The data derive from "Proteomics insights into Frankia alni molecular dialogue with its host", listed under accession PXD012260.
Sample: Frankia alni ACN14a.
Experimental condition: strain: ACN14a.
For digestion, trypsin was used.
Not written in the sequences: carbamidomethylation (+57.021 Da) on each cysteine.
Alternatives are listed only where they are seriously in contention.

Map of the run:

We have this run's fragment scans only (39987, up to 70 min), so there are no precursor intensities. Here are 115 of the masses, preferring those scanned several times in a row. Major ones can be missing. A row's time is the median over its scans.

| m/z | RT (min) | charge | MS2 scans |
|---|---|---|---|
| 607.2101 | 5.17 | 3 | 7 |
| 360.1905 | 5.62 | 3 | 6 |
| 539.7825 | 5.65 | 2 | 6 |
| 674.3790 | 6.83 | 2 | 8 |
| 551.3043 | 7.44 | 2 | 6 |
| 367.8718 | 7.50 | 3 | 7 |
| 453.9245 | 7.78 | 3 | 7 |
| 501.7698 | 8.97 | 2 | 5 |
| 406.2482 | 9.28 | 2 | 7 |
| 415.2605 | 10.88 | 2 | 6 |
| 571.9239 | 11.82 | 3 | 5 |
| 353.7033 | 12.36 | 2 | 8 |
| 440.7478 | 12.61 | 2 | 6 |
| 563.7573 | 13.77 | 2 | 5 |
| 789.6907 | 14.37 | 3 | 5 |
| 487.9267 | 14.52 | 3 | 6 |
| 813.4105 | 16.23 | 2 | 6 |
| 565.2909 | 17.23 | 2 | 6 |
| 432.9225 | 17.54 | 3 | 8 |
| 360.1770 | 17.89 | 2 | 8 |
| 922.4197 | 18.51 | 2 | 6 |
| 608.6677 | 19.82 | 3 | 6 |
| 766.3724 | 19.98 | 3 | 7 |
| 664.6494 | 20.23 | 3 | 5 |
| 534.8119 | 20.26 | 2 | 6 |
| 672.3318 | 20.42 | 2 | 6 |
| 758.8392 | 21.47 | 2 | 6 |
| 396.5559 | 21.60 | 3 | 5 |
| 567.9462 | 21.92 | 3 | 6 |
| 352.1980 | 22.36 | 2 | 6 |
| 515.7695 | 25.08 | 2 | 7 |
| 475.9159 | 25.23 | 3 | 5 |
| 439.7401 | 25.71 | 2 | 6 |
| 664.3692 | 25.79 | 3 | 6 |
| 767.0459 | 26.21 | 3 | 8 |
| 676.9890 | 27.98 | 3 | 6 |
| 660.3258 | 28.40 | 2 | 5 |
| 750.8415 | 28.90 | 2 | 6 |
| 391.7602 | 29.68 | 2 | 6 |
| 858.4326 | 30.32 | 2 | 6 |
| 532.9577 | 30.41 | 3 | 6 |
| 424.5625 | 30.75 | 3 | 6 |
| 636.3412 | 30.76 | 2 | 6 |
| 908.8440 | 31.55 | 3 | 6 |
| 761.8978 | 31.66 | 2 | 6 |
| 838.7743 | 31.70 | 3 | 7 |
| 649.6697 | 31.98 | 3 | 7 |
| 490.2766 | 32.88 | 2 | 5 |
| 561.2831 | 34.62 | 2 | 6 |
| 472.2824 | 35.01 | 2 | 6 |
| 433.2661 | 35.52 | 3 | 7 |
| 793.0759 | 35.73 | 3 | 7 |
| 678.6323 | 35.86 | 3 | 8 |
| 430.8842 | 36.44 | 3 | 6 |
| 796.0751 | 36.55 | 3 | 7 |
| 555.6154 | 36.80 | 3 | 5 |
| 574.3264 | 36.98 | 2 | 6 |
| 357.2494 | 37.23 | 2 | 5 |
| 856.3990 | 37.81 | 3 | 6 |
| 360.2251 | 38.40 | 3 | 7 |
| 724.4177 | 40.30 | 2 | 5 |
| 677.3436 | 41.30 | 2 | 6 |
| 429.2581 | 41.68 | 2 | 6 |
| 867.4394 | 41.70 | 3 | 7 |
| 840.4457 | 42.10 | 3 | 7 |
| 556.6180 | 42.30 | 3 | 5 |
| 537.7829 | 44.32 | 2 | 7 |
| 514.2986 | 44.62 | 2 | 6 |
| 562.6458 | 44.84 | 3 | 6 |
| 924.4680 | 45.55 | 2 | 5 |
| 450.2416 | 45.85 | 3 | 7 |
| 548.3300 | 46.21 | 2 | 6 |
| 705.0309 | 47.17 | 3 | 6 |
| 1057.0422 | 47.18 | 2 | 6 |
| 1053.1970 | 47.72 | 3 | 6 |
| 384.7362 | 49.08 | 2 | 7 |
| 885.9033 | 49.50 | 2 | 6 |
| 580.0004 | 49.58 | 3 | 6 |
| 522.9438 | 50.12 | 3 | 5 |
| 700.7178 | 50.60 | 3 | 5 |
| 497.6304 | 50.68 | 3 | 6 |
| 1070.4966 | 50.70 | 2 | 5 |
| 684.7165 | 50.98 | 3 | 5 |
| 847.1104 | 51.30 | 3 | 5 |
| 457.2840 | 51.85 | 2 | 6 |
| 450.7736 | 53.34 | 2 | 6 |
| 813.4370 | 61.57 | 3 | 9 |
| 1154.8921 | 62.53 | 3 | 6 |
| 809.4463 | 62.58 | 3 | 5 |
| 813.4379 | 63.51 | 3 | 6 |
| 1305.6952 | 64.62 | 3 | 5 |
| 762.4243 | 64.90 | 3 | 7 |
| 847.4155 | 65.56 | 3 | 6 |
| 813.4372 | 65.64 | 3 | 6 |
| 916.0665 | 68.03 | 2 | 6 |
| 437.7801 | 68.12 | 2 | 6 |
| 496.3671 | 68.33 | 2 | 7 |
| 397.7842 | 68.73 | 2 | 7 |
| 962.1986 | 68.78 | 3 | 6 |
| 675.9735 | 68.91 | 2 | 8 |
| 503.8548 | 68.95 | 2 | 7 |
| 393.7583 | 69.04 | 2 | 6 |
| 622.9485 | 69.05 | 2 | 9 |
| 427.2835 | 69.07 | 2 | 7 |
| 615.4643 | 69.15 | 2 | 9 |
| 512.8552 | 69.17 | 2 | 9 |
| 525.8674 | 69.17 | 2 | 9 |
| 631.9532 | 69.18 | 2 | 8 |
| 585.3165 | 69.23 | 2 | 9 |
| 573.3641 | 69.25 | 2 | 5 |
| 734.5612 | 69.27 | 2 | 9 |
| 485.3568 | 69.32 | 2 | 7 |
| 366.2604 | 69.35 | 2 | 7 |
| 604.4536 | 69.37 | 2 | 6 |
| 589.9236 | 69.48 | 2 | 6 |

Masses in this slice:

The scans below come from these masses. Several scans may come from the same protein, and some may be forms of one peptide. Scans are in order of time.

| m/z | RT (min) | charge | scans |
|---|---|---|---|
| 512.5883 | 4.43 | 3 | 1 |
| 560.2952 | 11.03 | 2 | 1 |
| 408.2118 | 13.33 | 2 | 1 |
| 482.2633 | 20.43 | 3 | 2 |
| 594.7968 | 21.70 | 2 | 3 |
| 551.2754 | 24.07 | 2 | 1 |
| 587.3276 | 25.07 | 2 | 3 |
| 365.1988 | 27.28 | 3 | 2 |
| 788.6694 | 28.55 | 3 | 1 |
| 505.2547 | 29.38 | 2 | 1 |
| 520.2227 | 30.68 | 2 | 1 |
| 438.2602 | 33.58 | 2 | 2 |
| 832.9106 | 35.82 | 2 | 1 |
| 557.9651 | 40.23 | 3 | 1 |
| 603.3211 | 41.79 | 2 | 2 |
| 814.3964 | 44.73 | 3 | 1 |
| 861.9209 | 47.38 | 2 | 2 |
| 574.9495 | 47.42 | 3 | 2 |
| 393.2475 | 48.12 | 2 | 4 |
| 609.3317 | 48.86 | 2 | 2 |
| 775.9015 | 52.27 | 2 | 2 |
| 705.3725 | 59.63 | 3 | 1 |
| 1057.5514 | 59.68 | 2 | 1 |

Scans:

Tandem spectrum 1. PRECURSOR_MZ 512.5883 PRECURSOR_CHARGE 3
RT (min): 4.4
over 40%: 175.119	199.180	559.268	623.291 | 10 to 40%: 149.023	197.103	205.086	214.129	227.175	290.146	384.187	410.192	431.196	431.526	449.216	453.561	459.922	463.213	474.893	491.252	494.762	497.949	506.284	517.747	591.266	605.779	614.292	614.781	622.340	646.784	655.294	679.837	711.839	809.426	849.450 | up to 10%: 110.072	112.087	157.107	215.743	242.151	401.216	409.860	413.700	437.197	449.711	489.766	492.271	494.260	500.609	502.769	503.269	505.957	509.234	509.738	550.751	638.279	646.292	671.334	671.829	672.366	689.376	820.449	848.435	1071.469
Suggested sequence: ILQM[+15.9949]HANHREDR [99%]
Protein: Elongation factor G (fusA, Q0RRS4)
Marked peaks:
175.119  y1+
199.180  a2+
623.291  y10-CH4SO++
559.268  y9-CH4SO++
679.837  y11-CH4SO++
655.294  y10++
517.747  y8++
474.893  y11+++
591.266  y9++
449.216  y7++
711.839  y11++
290.146  y2+
227.175  b2+
646.784  y10-NH3++
491.252  prec-CH4SO+++
110.072  H immonium
157.107  y1-H2O+
509.738  y8-NH3++ isotope
646.292  y10-H2O++
509.234  y8-NH3++
112.087  R-NH3 immonium
437.197  y10+++
413.700  y6++
Apparently also in the isolation window: GRHTAVPER, 2+, precursor 511.78. Ions: b2+ 214.129, y3+ 401.216, b6+ 622.340, y6+ 672.366, y7+ 809.426, b8+ 848.435

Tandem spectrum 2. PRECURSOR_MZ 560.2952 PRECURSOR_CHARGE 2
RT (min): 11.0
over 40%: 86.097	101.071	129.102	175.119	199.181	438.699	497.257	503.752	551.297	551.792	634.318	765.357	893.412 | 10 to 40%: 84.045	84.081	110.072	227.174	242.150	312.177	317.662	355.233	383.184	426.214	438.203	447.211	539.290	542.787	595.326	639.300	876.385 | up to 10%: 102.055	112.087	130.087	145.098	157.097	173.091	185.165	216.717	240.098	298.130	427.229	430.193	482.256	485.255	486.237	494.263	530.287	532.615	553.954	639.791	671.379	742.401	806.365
Compared with scan 1, the neutral mass is about 416.17 Da lighter. Shared peaks include scan 1's b2+ and y1+. Shifted by that mass, divided by the ion's charge: that scan's y9++ to 383.184 (y6++ here), y10++ to 447.211 (y7++ here), y11++ to 503.752 (y8++ here).
Suggested sequence: ILQMHANHR [99%]
Protein: Elongation factor G (fusA, Q0RRS4)
Marked peaks:
86.097  L/I immonium
634.318  y5+
765.357  y6+
199.181  a2+
175.119  y1+
503.752  y8++
438.699  y7-NH3++
101.071  Q immonium
497.257  y4+
893.412  y7+
355.233  b3+
227.174  b2+
110.072  H immonium
317.662  y5++
383.184  y6++
876.385  y7-NH3+
84.045  Q-NH3 immonium
242.150  int(LQ)
312.177  y2+
447.211  y7++
112.087  R-NH3 immonium

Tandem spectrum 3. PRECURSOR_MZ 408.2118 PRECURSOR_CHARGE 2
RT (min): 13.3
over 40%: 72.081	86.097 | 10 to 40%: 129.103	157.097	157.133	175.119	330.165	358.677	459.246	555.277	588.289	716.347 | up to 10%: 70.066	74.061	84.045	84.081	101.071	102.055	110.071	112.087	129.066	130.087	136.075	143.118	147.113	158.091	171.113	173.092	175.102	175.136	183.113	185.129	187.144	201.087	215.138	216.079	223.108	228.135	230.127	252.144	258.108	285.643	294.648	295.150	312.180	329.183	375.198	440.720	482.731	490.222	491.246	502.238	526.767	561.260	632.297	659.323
Suggested sequence: VGAEFHR [99%]
Protein: Elongation factor G (fusA, Q0RRS4)
Marked peaks:
72.081  V immonium
157.097  b2+
175.119  y1+
459.246  y3+
358.677  y6++
129.103  a2+
716.347  y6+
588.289  y4+
330.165  y5++
312.180  y2+
101.071  int(GA-CO)
129.066  int(GA)
285.643  y4-H2O++
228.135  b3+
659.323  y5+
295.150  y2-NH3+
112.087  R-NH3 immonium
258.108  int(GAE)
110.071  H immonium
294.648  y4++
173.092  int(AE-CO)
201.087  int(AE)
102.055  E immonium
84.045  E-H2O immonium
158.091  y1-NH3+
Apparently also in the isolation window: ALAADAER, 2+, precursor 408.71. Ions: b2+ 185.129, y3+ 375.198, y4+ 490.222, y5+ 561.260, y6+ 632.297

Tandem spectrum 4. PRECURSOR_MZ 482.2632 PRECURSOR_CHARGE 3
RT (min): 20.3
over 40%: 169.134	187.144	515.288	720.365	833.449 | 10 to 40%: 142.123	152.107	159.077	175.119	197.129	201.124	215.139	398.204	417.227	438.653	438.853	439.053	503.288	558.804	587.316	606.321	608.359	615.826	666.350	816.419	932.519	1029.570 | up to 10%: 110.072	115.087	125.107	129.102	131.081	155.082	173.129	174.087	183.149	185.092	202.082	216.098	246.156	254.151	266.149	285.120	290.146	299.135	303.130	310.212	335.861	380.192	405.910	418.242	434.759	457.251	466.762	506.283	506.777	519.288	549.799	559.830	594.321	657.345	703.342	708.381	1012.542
Suggested sequence: LTGGSPVLNSTKDR [99%]
Protein: Elongation factor G (fusA, Q0RRS4)
Marked peaks:
515.288  y9++
833.449  y7+
187.144  a2+
720.365  y6+
175.119  y1+
1029.570  y9+
215.139  b2+
615.826  y12++
197.129  b2-H2O+
606.321  y5+
932.519  y8+
558.804  y10++
666.350  y13++
417.227  y7++
159.077  int(TG)
816.419  y7-NH3+
587.316  y11++
398.204  b5-H2O+
285.120  int(NST-H2O)
506.777  y9-NH3++
703.342  y6-NH3+
519.288  y4+
303.130  int(NST)
216.098  int(TGG)
549.799  y10-H2O++
310.212  int(PVL)
202.082  int(NS)
418.242  y3+
466.762  y8++
657.345  y13-H2O++
290.146  y2+
594.321  b7-H2O+
174.087  int(NS-CO)
185.092  int(SP)
299.135  int(GGSP)
506.283  y9-H2O++
131.081  int(TG-CO)
1012.542  y9-NH3+
254.151  b3-H2O+

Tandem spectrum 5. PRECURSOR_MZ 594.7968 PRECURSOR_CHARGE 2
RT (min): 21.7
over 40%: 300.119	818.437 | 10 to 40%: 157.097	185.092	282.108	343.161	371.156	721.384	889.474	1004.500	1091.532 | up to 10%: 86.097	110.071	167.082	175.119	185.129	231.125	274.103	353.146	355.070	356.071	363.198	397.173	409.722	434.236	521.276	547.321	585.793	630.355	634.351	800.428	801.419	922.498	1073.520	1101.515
Suggested sequence: PSDAPSSLASTR [99%]
Protein: Elongation factor G (fusA, Q0RRS4)
Marked peaks:
818.437  y8+
300.119  b3+
371.156  b4+
1091.532  y11+
1004.500  y10+
889.474  y9+
185.092  b2+
157.097  a2+
343.161  a4+
721.384  y7+
282.108  b3-H2O+
409.722  y8++
634.351  y6+
175.119  y1+
434.236  y4+
363.198  y3+
274.103  int(SDA)
800.428  y8-H2O+
353.146  b4-H2O+
585.793  prec-H2O++
1073.520  y11-H2O+
86.097  L/I immonium
547.321  y5+
185.129  int(LA)
167.082  b2-H2O+

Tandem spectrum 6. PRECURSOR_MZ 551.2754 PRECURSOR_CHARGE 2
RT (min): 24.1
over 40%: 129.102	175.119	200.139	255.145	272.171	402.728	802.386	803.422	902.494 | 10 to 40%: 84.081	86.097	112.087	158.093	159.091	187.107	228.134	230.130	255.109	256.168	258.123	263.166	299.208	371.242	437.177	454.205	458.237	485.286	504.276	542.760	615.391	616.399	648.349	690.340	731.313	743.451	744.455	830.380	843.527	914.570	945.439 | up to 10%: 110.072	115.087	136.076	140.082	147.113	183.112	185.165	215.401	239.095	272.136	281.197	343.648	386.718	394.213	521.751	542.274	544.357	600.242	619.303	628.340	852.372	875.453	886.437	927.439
Suggested sequence: [-17.0265]-QADRYNVPR [99%]
Protein: Elongation factor G (fusA, Q0RRS4)
Marked peaks:
175.119  y1+
402.728  y6++
255.145  y2-NH3+
272.171  y2+
802.386  a7+
830.380  b7+
648.349  y5+
731.313  b6+
485.286  y4+
112.087  R-NH3 immonium
437.177  b4-NH3+
371.242  y3+
454.205  b4+
158.093  y1-NH3+
542.760  prec-NH3++
394.213  y6-NH3++
136.076  Y immonium
600.242  b5-NH3+
927.439  b8+
542.274  prec-H2O++
Apparently also in the isolation window: AKVLADTLDR, 2+, precursor 551.32. Ions: b2+ 200.139, b3+ 299.208, y4+ 504.276, y5+ 619.303, y6+ 690.340, y7+ 803.422, y8+ 902.494

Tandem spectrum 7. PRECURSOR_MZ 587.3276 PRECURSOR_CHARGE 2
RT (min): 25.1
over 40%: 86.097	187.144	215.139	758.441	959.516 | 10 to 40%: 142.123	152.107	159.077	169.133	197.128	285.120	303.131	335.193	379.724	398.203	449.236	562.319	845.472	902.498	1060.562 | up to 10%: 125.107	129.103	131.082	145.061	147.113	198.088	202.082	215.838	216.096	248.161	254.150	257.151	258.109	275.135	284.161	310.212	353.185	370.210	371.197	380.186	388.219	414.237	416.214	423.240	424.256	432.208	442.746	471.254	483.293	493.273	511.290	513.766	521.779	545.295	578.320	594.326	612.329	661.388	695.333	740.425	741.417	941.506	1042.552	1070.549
Against scan 4, the neutral mass is about 271.13 Da lighter. Recurring here: that scan's b2+. Moved by the same mass: that scan's y3+ to 147.113 (y1+ here), y4+ to 248.161 (y2+ here), y5+ to 335.193 (y3+ here), y6+ to 449.236 (y4+ here), y7+ to 562.319 (y5+ here).
Suggested sequence: LTGGSPVLNSTK [99%]
Protein: Elongation factor G (fusA, Q0RRS4)
Marked peaks:
187.144  a2+
959.516  y10+
86.097  L/I immonium
758.441  y7+
215.139  b2+
562.319  y5+
449.236  y4+
379.724  y7++
1060.562  y11+
197.128  b2-H2O+
285.120  int(NST-H2O)
902.498  y9+
398.203  b5-H2O+
845.472  y8+
159.077  int(TG)
335.193  y3+
303.131  int(NST)
661.388  y6+
254.150  b3-H2O+
941.506  y10-H2O+
216.096  int(TGG)
414.237  y8-H2O++
424.256  int(PVLN)
511.290  int(PVLNS)
202.082  int(NS)
594.326  b7-H2O+
521.779  y11-H2O++
741.417  y7-NH3+
416.214  b5+
310.212  int(PVL)
1042.552  y11-H2O+
129.103  y1-H2O+
147.113  y1+
740.425  y7-H2O+
442.746  y9-H2O++
248.161  y2+
423.240  y8++
145.061  int(GS)
432.208  y4-NH3+
471.254  y10-H2O++
545.295  y5-NH3+
131.082  int(TG-CO)
388.219  a5+
578.320  prec-H2O++
612.329  b7+
198.088  int(TGG-H2O)
284.161  int(SPV)

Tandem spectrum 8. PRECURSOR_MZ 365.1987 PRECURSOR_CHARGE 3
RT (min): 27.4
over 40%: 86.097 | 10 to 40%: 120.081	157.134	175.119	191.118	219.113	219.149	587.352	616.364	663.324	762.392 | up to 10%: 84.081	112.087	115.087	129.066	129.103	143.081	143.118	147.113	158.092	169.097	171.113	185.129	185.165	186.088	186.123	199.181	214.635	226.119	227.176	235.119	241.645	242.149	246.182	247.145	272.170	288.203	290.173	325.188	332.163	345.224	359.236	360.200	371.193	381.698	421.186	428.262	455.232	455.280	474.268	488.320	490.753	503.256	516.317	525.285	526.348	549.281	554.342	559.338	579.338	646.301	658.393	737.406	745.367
Suggested sequence: IAFVNKMDR [99%]
Protein: Elongation factor G (fusA, Q0RRS4)
Marked peaks:
86.097  L/I immonium
120.081  F immonium
175.119  y1+
663.324  y5+
191.118  int(AF-CO)
157.134  a2+
762.392  y6+
219.113  int(AF)
219.149  int(FV-CO)
421.186  y3+
381.698  y6++
490.753  y8++
549.281  y4+
185.129  b2+
332.163  y5++
455.232  y7++
646.301  y5-NH3+
158.092  y1-NH3+
84.081  K-NH3 immonium
112.087  R-NH3 immonium
745.367  y6-NH3+
247.145  int(FV)
Apparently also in the isolation window: AGLLGTPHVAR, 3+, precursor 364.55. Ions: b2+ 129.066, b3+ 242.149, y3+ 345.224, y5+ 579.338, y7+ 737.406

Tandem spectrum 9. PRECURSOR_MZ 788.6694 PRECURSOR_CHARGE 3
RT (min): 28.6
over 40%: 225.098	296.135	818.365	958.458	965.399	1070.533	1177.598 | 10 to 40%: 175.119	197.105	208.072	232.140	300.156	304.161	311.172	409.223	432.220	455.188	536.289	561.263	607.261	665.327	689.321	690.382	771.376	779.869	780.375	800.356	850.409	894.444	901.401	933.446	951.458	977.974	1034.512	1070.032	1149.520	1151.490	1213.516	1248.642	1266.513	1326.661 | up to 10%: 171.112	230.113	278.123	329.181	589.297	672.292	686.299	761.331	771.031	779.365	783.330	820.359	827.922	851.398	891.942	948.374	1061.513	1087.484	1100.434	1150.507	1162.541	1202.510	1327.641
Suggested sequence: IGEVHEGGATM[+15.9949]DWM[+15.9949]EQEQER [99%]
Protein: Elongation factor G (fusA, Q0RRS4)
Marked peaks:
818.365  y6+
965.399  y7+
689.321  y5+
901.401  y7-CH4SO+
1213.516  b12+
561.263  y4+
175.119  y1+
432.220  y3+
850.409  b9+
304.161  y2+
800.356  y6-H2O+
665.327  b6+
1266.513  y9+
300.156  b3+
933.446  b10-H2O+
607.261  b12++
951.458  b10+
1149.520  b12-CH4SO+
1151.490  y8+
536.289  b5+
230.113  int(GAT)
1087.484  y8-CH4SO+
1202.510  y9-CH4SO+
672.292  y5-NH3+
779.365  b8+
171.112  b2+
948.374  y7-NH3+

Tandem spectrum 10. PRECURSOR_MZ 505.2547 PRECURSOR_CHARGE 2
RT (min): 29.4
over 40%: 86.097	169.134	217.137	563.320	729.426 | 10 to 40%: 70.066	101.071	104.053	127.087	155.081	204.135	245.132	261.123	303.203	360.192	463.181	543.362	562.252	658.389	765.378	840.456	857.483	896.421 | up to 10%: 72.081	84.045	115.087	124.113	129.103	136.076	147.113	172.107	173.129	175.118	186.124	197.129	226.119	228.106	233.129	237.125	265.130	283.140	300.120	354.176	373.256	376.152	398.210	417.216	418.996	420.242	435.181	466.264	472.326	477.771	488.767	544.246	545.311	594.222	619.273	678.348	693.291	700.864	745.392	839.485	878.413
Suggested sequence: IMSDPYVGK [99%]
Protein: Elongation factor G (fusA, Q0RRS4)
Marked peaks:
86.097  L/I immonium
217.137  a2+
563.320  y5+
765.378  y7+
303.203  y3+
261.123  int(PY)
70.066  P immonium
360.192  int(PYV)
204.135  y2+
245.132  b2+
896.421  y8+
104.053  M immonium
463.181  int(SDPY)
72.081  V immonium
233.129  int(PY-CO)
300.120  int(SDP)
129.103  y1-H2O+
678.348  y6+
466.264  y4+
136.076  Y immonium
147.113  y1+
376.152  int(DPY)
417.216  int(PYVG)
186.124  y2-H2O+
878.413  y8-H2O+
544.246  b5+

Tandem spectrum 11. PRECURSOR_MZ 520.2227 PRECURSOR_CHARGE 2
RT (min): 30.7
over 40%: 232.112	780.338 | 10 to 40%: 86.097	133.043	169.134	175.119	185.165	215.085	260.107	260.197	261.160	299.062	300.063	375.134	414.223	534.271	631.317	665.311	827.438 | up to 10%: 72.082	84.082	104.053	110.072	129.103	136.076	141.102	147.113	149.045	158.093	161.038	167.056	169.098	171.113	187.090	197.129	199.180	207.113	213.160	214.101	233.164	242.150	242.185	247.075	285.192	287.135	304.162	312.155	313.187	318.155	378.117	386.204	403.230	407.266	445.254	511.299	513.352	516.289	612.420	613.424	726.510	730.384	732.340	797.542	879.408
Suggested sequence: CVDMMVER [99%]
Protein: Elongation factor G (fusA, Q0RRS4)
Marked peaks:
232.112  a2+
780.338  y6+
175.119  y1+
665.311  y5+
133.043  a1+
534.271  y4+
375.134  b3+
260.107  b2+
72.082  V immonium
403.230  y3+
879.408  y7+
378.117  int(DMM)
304.162  y2+
287.135  y2-NH3+
247.075  int(DM)
104.053  M immonium
158.093  y1-NH3+
386.204  y3-NH3+
Apparently also in the isolation window: LGAALVPIRK, 2+, precursor 519.35. Ions: y1+ 147.113, b2+ 171.113, b3+ 242.150, b4+ 313.187, y4+ 513.352, y5+ 612.420

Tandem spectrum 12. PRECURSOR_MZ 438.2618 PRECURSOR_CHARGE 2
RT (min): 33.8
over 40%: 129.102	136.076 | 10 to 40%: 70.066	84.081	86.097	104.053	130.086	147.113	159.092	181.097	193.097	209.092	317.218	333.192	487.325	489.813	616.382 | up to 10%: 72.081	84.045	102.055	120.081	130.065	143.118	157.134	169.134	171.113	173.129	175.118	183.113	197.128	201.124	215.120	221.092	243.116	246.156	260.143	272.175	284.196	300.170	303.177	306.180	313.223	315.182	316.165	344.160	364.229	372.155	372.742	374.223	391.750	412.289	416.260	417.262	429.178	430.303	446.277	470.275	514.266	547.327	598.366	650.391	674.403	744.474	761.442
Suggested sequence: MKGLLWK [99%]
Protein: Elongation factor G (fusA, Q0RRS4)
Marked peaks:
129.102  y1-H2O+
86.097  L/I immonium
104.053  M immonium
147.113  y1+
616.382  y5+
84.081  K-NH3 immonium
333.192  y2+
159.092  W immonium
130.086  y1-NH3+
372.742  y6++
284.196  int(GLL)
364.229  y6-NH3++
744.474  y6+
446.277  y3+
470.275  int(GLLW)
412.289  int(KGLL)
260.143  b2+
243.116  b2-NH3+
315.182  y2-H2O+
316.165  y2-NH3+
Apparently also in the isolation window: EPYGIGIK, 2+, precursor 438.74. Ions: y3+ 317.218, y4+ 430.303, y5+ 487.325, y6+ 650.391

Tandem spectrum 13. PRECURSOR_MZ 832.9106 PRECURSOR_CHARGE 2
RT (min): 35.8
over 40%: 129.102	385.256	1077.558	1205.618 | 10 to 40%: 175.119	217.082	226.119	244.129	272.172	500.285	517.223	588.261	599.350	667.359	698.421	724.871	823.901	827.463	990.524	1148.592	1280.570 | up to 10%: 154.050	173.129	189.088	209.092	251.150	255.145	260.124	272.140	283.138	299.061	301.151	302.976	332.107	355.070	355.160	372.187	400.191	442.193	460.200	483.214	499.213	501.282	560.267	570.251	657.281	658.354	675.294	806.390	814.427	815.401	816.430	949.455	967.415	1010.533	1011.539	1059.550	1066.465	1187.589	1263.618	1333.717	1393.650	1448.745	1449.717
Suggested sequence: SEDKGASYEVVDIPR [99%]
Protein: Elongation factor G (fusA, Q0RRS4)
Marked peaks:
1205.618  y11+
385.256  y3+
1077.558  y9+
244.129  int(DK)
272.172  y2+
1148.592  y10+
667.359  y12++
990.524  y8+
724.871  y13++
827.463  y7+
588.261  b6+
698.421  y6+
599.350  y5+
823.901  prec-H2O++
175.119  y1+
500.285  y4+
217.082  b2+
517.223  b5+
1280.570  b12+
332.107  b3+
189.088  a2+
499.213  b5-H2O+
255.145  y2-NH3+
560.267  a6+
460.200  b4+
1066.465  b10+
1333.717  y12+
570.251  b6-H2O+
442.193  b4-H2O+
372.187  int(DKGA)
675.294  b7+
1393.650  b13+
1059.550  y9-H2O+
301.151  int(DKG)
657.281  b7-H2O+
1448.745  y13+
658.354  y12-H2O++

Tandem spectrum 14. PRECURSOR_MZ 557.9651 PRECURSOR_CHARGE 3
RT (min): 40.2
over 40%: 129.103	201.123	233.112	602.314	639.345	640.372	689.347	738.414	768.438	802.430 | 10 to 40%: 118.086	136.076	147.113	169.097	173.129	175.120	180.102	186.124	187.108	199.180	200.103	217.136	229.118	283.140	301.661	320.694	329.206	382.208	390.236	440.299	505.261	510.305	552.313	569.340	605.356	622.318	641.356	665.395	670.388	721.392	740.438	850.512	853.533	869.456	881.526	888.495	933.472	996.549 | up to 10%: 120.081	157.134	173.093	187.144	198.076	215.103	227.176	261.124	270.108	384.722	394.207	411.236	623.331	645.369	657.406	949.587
Suggested sequence: DIKPANVMLSPDGSVK via the M+1 peak [90%]
Protein: non-specific serine/threonine protein kinase (FRAAL6755, Q0RB10)
Marked peaks:
689.347  y7+
602.314  y6+
802.430  y8+
738.414  b7+
639.345  b6+
129.103  y1-H2O+
201.123  a2+
229.118  b2+
390.236  y4+
301.661  y6++
382.208  int(PANV)
622.318  b6-NH3+
187.108  y4-NH3++
869.456  b8+
933.472  y9+
283.140  int(PAN)
505.261  y5+
721.392  b7-NH3+
147.113  y1+
169.097  int(PA)
270.108  int(PDG)
411.236  int(KPAN)

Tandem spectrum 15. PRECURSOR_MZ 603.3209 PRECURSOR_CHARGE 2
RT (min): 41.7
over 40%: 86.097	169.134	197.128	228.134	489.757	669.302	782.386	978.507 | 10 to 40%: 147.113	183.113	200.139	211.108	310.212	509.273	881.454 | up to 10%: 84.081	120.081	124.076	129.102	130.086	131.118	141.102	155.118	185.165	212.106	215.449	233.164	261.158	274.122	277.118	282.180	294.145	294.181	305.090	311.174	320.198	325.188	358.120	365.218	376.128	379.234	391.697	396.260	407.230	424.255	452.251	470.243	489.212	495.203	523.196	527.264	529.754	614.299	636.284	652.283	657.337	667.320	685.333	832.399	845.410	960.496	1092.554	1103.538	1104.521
Suggested sequence: INPVLCGSAFK [99%]
Protein: Elongation factor G (fusA, Q0RRS4)
Marked peaks:
782.386  y7+
86.097  L/I immonium
978.507  y9+
169.134  int(PV-CO)
489.757  y9++
228.134  b2+
197.128  int(PV)
669.302  y6+
881.454  y8+
211.108  b2-NH3+
509.273  y5+
200.139  a2+
147.113  y1+
310.212  int(PVL)
129.102  y1-H2O+
294.181  y2+
120.081  F immonium
365.218  y3+
452.251  y4+
614.299  int(PVLCGS)
325.188  b3+
311.174  int(NPV)
376.128  int(CGSA)
130.086  y1-NH3+
407.230  b4-NH3+
424.255  b4+
960.496  y9-H2O+
470.243  int(PVLC)
1092.554  y10+
84.081  K-NH3 immonium
396.260  a4+
305.090  int(CGS)
391.697  y7++
274.122  int(LC)
527.264  int(PVLCG)

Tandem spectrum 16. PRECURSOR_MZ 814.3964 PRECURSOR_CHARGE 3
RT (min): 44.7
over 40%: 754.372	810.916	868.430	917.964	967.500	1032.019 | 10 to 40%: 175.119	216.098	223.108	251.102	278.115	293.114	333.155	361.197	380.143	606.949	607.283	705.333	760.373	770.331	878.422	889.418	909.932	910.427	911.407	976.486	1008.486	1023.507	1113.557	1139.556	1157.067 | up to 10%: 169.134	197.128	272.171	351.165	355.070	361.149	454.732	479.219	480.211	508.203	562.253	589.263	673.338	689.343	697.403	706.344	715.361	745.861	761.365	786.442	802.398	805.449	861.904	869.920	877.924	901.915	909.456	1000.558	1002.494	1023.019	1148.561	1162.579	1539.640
Suggested sequence: GASYEVVDIPRDHLEAAQEWR [99%]
Protein: Elongation factor G (fusA, Q0RRS4)
Marked peaks:
917.964  y15++
810.916  y13++
967.500  y16++
1032.019  y17++
868.430  y14++
754.372  y12++
175.119  y1+
223.108  int(SY-CO)
607.283  b6+
361.197  y2+
216.098  b3+
976.486  b18++
760.373  y6+
1157.067  y19++
1139.556  y9+
1113.557  y18++
293.114  int(YE)
251.102  int(SY)
1023.507  y17-NH3++
889.418  y7+
380.143  int(SYE)
909.456  y15-NH3++
1002.494  y8+
480.211  a5+
508.203  b5+
1023.019  y17-H2O++
689.343  y5+
361.149  b4-H2O+
589.263  b6-H2O+
802.398  y13-NH3++
745.861  y12-NH3++
706.344  b7+
1148.561  y19-NH3++

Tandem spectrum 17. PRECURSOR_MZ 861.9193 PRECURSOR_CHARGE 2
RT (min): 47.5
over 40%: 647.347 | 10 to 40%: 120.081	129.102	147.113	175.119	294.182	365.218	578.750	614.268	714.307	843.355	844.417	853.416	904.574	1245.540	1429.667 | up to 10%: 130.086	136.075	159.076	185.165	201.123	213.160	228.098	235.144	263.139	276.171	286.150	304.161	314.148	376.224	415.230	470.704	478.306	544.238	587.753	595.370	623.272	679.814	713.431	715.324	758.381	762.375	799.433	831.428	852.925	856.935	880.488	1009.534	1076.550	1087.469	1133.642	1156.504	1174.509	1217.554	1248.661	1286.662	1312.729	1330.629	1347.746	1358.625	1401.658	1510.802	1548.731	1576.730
Suggested sequence: REPSEDEPFSALAFK [99%]
Protein: Elongation factor G (fusA, Q0RRS4)
Marked peaks:
294.182  y2+
1245.540  b11+
1429.667  b13+
714.307  b6+
614.268  b11-H2O++
843.355  b7+
147.113  y1+
129.102  y1-H2O+
365.218  y3+
578.750  b10-H2O++
120.081  F immonium
1358.625  b12+
1401.658  a13+
623.272  b11++
478.306  y4+
286.150  b2+
130.086  y1-NH3+
1576.730  b14+
470.704  b8++
1330.629  a12+
587.753  b10++
1009.534  y9+
880.488  y8+
544.238  b9++
1087.469  b9+
1548.731  y14-H2O+
1174.509  b10+
276.171  y2-H2O+
679.814  b12++
159.076  int(SA)

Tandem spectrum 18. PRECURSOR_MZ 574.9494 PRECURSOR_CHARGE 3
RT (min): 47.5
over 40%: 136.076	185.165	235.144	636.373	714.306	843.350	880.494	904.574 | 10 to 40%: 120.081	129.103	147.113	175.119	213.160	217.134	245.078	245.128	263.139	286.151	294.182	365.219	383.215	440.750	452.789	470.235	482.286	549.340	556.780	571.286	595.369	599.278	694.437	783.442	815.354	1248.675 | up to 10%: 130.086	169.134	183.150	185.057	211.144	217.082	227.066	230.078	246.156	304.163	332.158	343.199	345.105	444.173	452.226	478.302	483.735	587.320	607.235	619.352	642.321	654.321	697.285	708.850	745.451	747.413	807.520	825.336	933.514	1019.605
The same neutral mass as scan 17, in a different charge state and at about the same time. Shared peaks include scan 17's b2+, b6+, b7+, y1+, y2+, y3+, y4+ and y8+.
Suggested sequence: REPSEDEPFSALAFK [99%]
Protein: Elongation factor G (fusA, Q0RRS4)
Marked peaks:
714.306  b6+
843.350  b7+
880.494  y8+
636.373  y6+
440.750  y8++
783.442  y7+
217.134  int(PF-CO)
599.278  b5+
120.081  F immonium
383.215  y7-H2O++
815.354  a7+
286.151  b2+
294.182  y2+
365.219  y3+
147.113  y1+
129.103  y1-H2O+
470.235  b4+
245.078  int(ED)
245.128  int(PF)
549.340  y5+
571.286  a5+
478.302  y4+
587.320  int(PFSALA)
452.226  b4-H2O+
343.199  int(SALA)
130.086  y1-NH3+
697.285  b6-NH3+
619.352  y6-NH3+
332.158  int(PFS)
227.066  int(ED-H2O)
217.082  int(SE)
825.336  b7-H2O+

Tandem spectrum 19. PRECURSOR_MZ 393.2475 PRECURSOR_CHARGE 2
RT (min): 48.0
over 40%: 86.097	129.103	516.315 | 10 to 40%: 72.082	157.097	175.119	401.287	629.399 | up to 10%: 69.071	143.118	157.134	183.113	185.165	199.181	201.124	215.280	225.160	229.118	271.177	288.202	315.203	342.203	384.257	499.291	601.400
Suggested sequence: GVIDLIR [99%]
Protein: Elongation factor G (fusA, Q0RRS4)
Marked peaks:
129.103  a2+
86.097  L/I immonium
516.315  y4+
401.287  y3+
629.399  y5+
157.097  b2+
175.119  y1+
72.082  V immonium
229.118  int(ID)
201.124  int(ID-CO)
288.202  y2+
271.177  y2-NH3+
342.203  int(IDL)
499.291  y4-NH3+
384.257  y3-NH3+
315.203  y5++

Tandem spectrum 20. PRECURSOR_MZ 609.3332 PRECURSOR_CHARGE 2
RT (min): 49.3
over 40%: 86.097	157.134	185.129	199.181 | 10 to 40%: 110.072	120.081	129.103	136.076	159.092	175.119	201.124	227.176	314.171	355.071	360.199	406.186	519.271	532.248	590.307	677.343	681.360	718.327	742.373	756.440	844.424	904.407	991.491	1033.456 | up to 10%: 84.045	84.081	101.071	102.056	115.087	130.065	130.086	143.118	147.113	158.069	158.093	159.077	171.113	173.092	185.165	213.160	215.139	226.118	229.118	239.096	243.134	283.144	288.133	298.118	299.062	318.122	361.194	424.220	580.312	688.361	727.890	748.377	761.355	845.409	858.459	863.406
Suggested sequence: ILFYTGVNYK [99%]
Protein: Elongation factor G (fusA, Q0RRS4)
Marked peaks:
86.097  L/I immonium
199.181  a2+
227.176  b2+
120.081  F immonium
136.076  Y immonium
991.491  y8+
681.360  y6+
129.103  y1-H2O+
844.424  y7+
424.220  y3+
580.312  y5+
147.113  y1+
84.081  K-NH3 immonium
130.086  y1-NH3+

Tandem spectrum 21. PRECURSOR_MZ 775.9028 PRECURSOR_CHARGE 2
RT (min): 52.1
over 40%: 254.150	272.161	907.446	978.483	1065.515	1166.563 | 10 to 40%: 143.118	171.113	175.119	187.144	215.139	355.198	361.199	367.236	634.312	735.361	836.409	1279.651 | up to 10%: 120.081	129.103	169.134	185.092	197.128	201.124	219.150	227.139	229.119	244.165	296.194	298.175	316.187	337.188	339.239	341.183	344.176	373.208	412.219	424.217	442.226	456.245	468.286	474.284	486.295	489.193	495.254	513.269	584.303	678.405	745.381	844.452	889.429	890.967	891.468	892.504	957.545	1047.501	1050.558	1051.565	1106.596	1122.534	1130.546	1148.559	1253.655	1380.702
Suggested sequence: GITITSAATTCIWR [99%]
Protein: Elongation factor G (fusA, Q0RRS4)
Marked peaks:
1166.563  y10+
1065.515  y9+
907.446  y7+
254.150  b3-H2O+
272.161  b3+
978.483  y8+
836.409  y6+
187.144  int(IT-CO)
143.118  a2+
215.139  int(IT)
171.113  b2+
175.119  y1+
735.361  y5+
367.236  b4-H2O+
1279.651  y11+
361.199  y2+
634.312  y4+
316.187  int(TIT)
197.128  int(IT-H2O)
1148.559  y10-H2O+
373.208  int(ITSA)
1380.702  y12+
1047.501  y9-H2O+
486.295  b5+
474.284  y3+
468.286  b5-H2O+
344.176  y2-NH3+
889.429  y7-H2O+
244.165  a3+
Apparently also in the isolation window: SPLFDVDVPVVAHR, 2+, precursor 775.92. Ions: b2+ 185.092, b3+ 298.175, y6+ 678.405, y8+ 892.504, y10+ 1106.596

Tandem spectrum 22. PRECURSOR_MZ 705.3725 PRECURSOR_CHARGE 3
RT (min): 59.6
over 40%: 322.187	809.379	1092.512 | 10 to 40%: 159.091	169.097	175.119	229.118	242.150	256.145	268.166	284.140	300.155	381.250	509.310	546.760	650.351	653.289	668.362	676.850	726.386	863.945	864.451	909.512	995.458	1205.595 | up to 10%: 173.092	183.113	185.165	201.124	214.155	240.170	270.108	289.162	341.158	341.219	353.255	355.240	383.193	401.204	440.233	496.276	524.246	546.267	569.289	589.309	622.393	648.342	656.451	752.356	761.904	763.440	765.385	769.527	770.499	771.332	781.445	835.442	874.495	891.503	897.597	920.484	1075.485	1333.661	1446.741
Suggested sequence: LDATPAVIQLPWGVESDFR [90%]
Protein: Elongation factor G (fusA, Q0RRS4)
Marked peaks:
1092.512  y9+
322.187  y2+
809.379  y7+
268.166  int(PAV)
995.458  y8+
242.150  int(IQ)
229.118  b2+
668.362  b7+
546.760  y9++
653.289  y5+
169.097  int(PA)
509.310  int(PAVIQ)
1205.595  y10+
256.145  int(PW-CO)
650.351  b7-H2O+
175.119  y1+
284.140  int(PW)
381.250  int(PAVI)
909.512  b9+
159.091  W immonium
300.155  b3+
401.204  b4+
752.356  y6+
524.246  y4+
622.393  int(PAVIQL)
201.124  a2+
383.193  b4-H2O+
569.289  b6+
1333.661  y11+
341.158  int(PWG)
173.092  int(AT)
781.445  b8+
891.503  b9-H2O+
1075.485  y9-NH3+
763.440  b8-H2O+
440.233  int(PWGV)
1446.741  y12+
214.155  int(IQ-CO)
341.219  int(VIQ)

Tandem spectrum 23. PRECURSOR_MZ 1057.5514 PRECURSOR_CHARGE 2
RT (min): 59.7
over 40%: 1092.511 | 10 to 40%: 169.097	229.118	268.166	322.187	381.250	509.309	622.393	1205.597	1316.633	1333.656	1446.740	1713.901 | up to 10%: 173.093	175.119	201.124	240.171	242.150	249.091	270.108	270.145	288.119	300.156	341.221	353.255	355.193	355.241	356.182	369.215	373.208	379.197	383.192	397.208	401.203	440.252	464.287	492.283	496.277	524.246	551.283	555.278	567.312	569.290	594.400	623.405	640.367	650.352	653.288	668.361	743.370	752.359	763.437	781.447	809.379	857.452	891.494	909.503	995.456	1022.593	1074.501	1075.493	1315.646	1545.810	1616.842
The same neutral mass as scan 22, in a different charge state and at about the same time. Recurring here: that scan's y5+, y6+, y7+, y8+, y9+, y10+, y11+ and y12+.
Suggested sequence: LDATPAVIQLPWGVESDFR [99%]
Protein: Elongation factor G (fusA, Q0RRS4)
Marked peaks:
1092.511  y9+
1446.740  y12+
322.187  y2+
1713.901  y15+
268.166  int(PAV)
1333.656  y11+
1205.597  y10+
169.097  int(PA)
509.309  int(PAVIQ)
229.118  b2+
1316.633  y11-NH3+
381.250  int(PAVI)
622.393  int(PAVIQL)
1545.810  y13+
300.156  b3+
650.352  b7-H2O+
401.203  b4+
809.379  y7+
668.361  b7+
383.192  b4-H2O+
524.246  y4+
653.288  y5+
995.456  y8+
569.290  b6+
551.283  b6-H2O+
242.150  int(IQ)
1315.646  y11-H2O+
1616.842  y14+
1075.493  y9-NH3+
175.119  y1+
288.119  int(DAT)
270.145  int(ATP)
270.108  int(DAT-H2O)
909.503  b9+
763.437  b8-H2O+
341.221  int(VIQ)
781.447  b8+
173.093  int(AT)
857.452  y15++
369.215  int(TPAV)
373.208  a4+
891.494  b9-H2O+
1074.501  y9-H2O+
201.124  a2+
1022.593  b10+
640.367  a7+
752.359  y6+

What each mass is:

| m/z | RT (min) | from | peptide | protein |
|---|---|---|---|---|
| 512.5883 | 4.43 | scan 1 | ILQM[+15.9949]HANHREDR | fusA |
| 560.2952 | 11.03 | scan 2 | ILQMHANHR | fusA |
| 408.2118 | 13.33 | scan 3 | VGAEFHR | fusA |
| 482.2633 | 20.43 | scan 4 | LTGGSPVLNSTKDR | fusA |
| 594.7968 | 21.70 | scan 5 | PSDAPSSLASTR | fusA |
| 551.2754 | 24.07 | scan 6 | [-17.0265]-QADRYNVPR | fusA |
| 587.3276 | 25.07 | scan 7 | LTGGSPVLNSTK | fusA |
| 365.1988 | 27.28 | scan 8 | IAFVNKMDR | fusA |
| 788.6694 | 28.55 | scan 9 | IGEVHEGGATM[+15.9949]DWM[+15.9949]EQEQER | fusA |
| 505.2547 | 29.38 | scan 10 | IMSDPYVGK | fusA |
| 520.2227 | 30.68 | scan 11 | CVDMMVER | fusA |
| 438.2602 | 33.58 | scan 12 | MKGLLWK | fusA |
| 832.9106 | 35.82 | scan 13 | SEDKGASYEVVDIPR | fusA |
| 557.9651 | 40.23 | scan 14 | DIKPANVMLSPDGSVK via the M+1 peak | non-specific serine/threonine protein kinase (Q0RB10) |
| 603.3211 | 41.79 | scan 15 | INPVLCGSAFK | fusA |
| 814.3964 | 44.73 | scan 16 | GASYEVVDIPRDHLEAAQEWR | fusA |
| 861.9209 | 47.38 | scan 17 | REPSEDEPFSALAFK | fusA |
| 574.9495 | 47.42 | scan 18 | REPSEDEPFSALAFK | fusA |
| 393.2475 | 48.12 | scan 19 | GVIDLIR | fusA |
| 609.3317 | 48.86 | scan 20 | ILFYTGVNYK | fusA |
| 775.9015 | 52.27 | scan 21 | GITITSAATTCIWR | fusA |
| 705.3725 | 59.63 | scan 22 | LDATPAVIQLPWGVESDFR | fusA |
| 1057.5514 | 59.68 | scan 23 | LDATPAVIQLPWGVESDFR | fusA |

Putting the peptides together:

- Scans 1, 2, 3, 4, 5, 6, 7, 8, 9, 10, 11, 12, 13, 15, 16, 17, 18, 19, 20, 21, 22 and 23: 20 peptides of Elongation factor G (fusA, Q0RRS4). These scans cover residues 2-13, 32-75, 124-214, 256-266, 304-327, 338-351 and 358-369 of its 698 residues.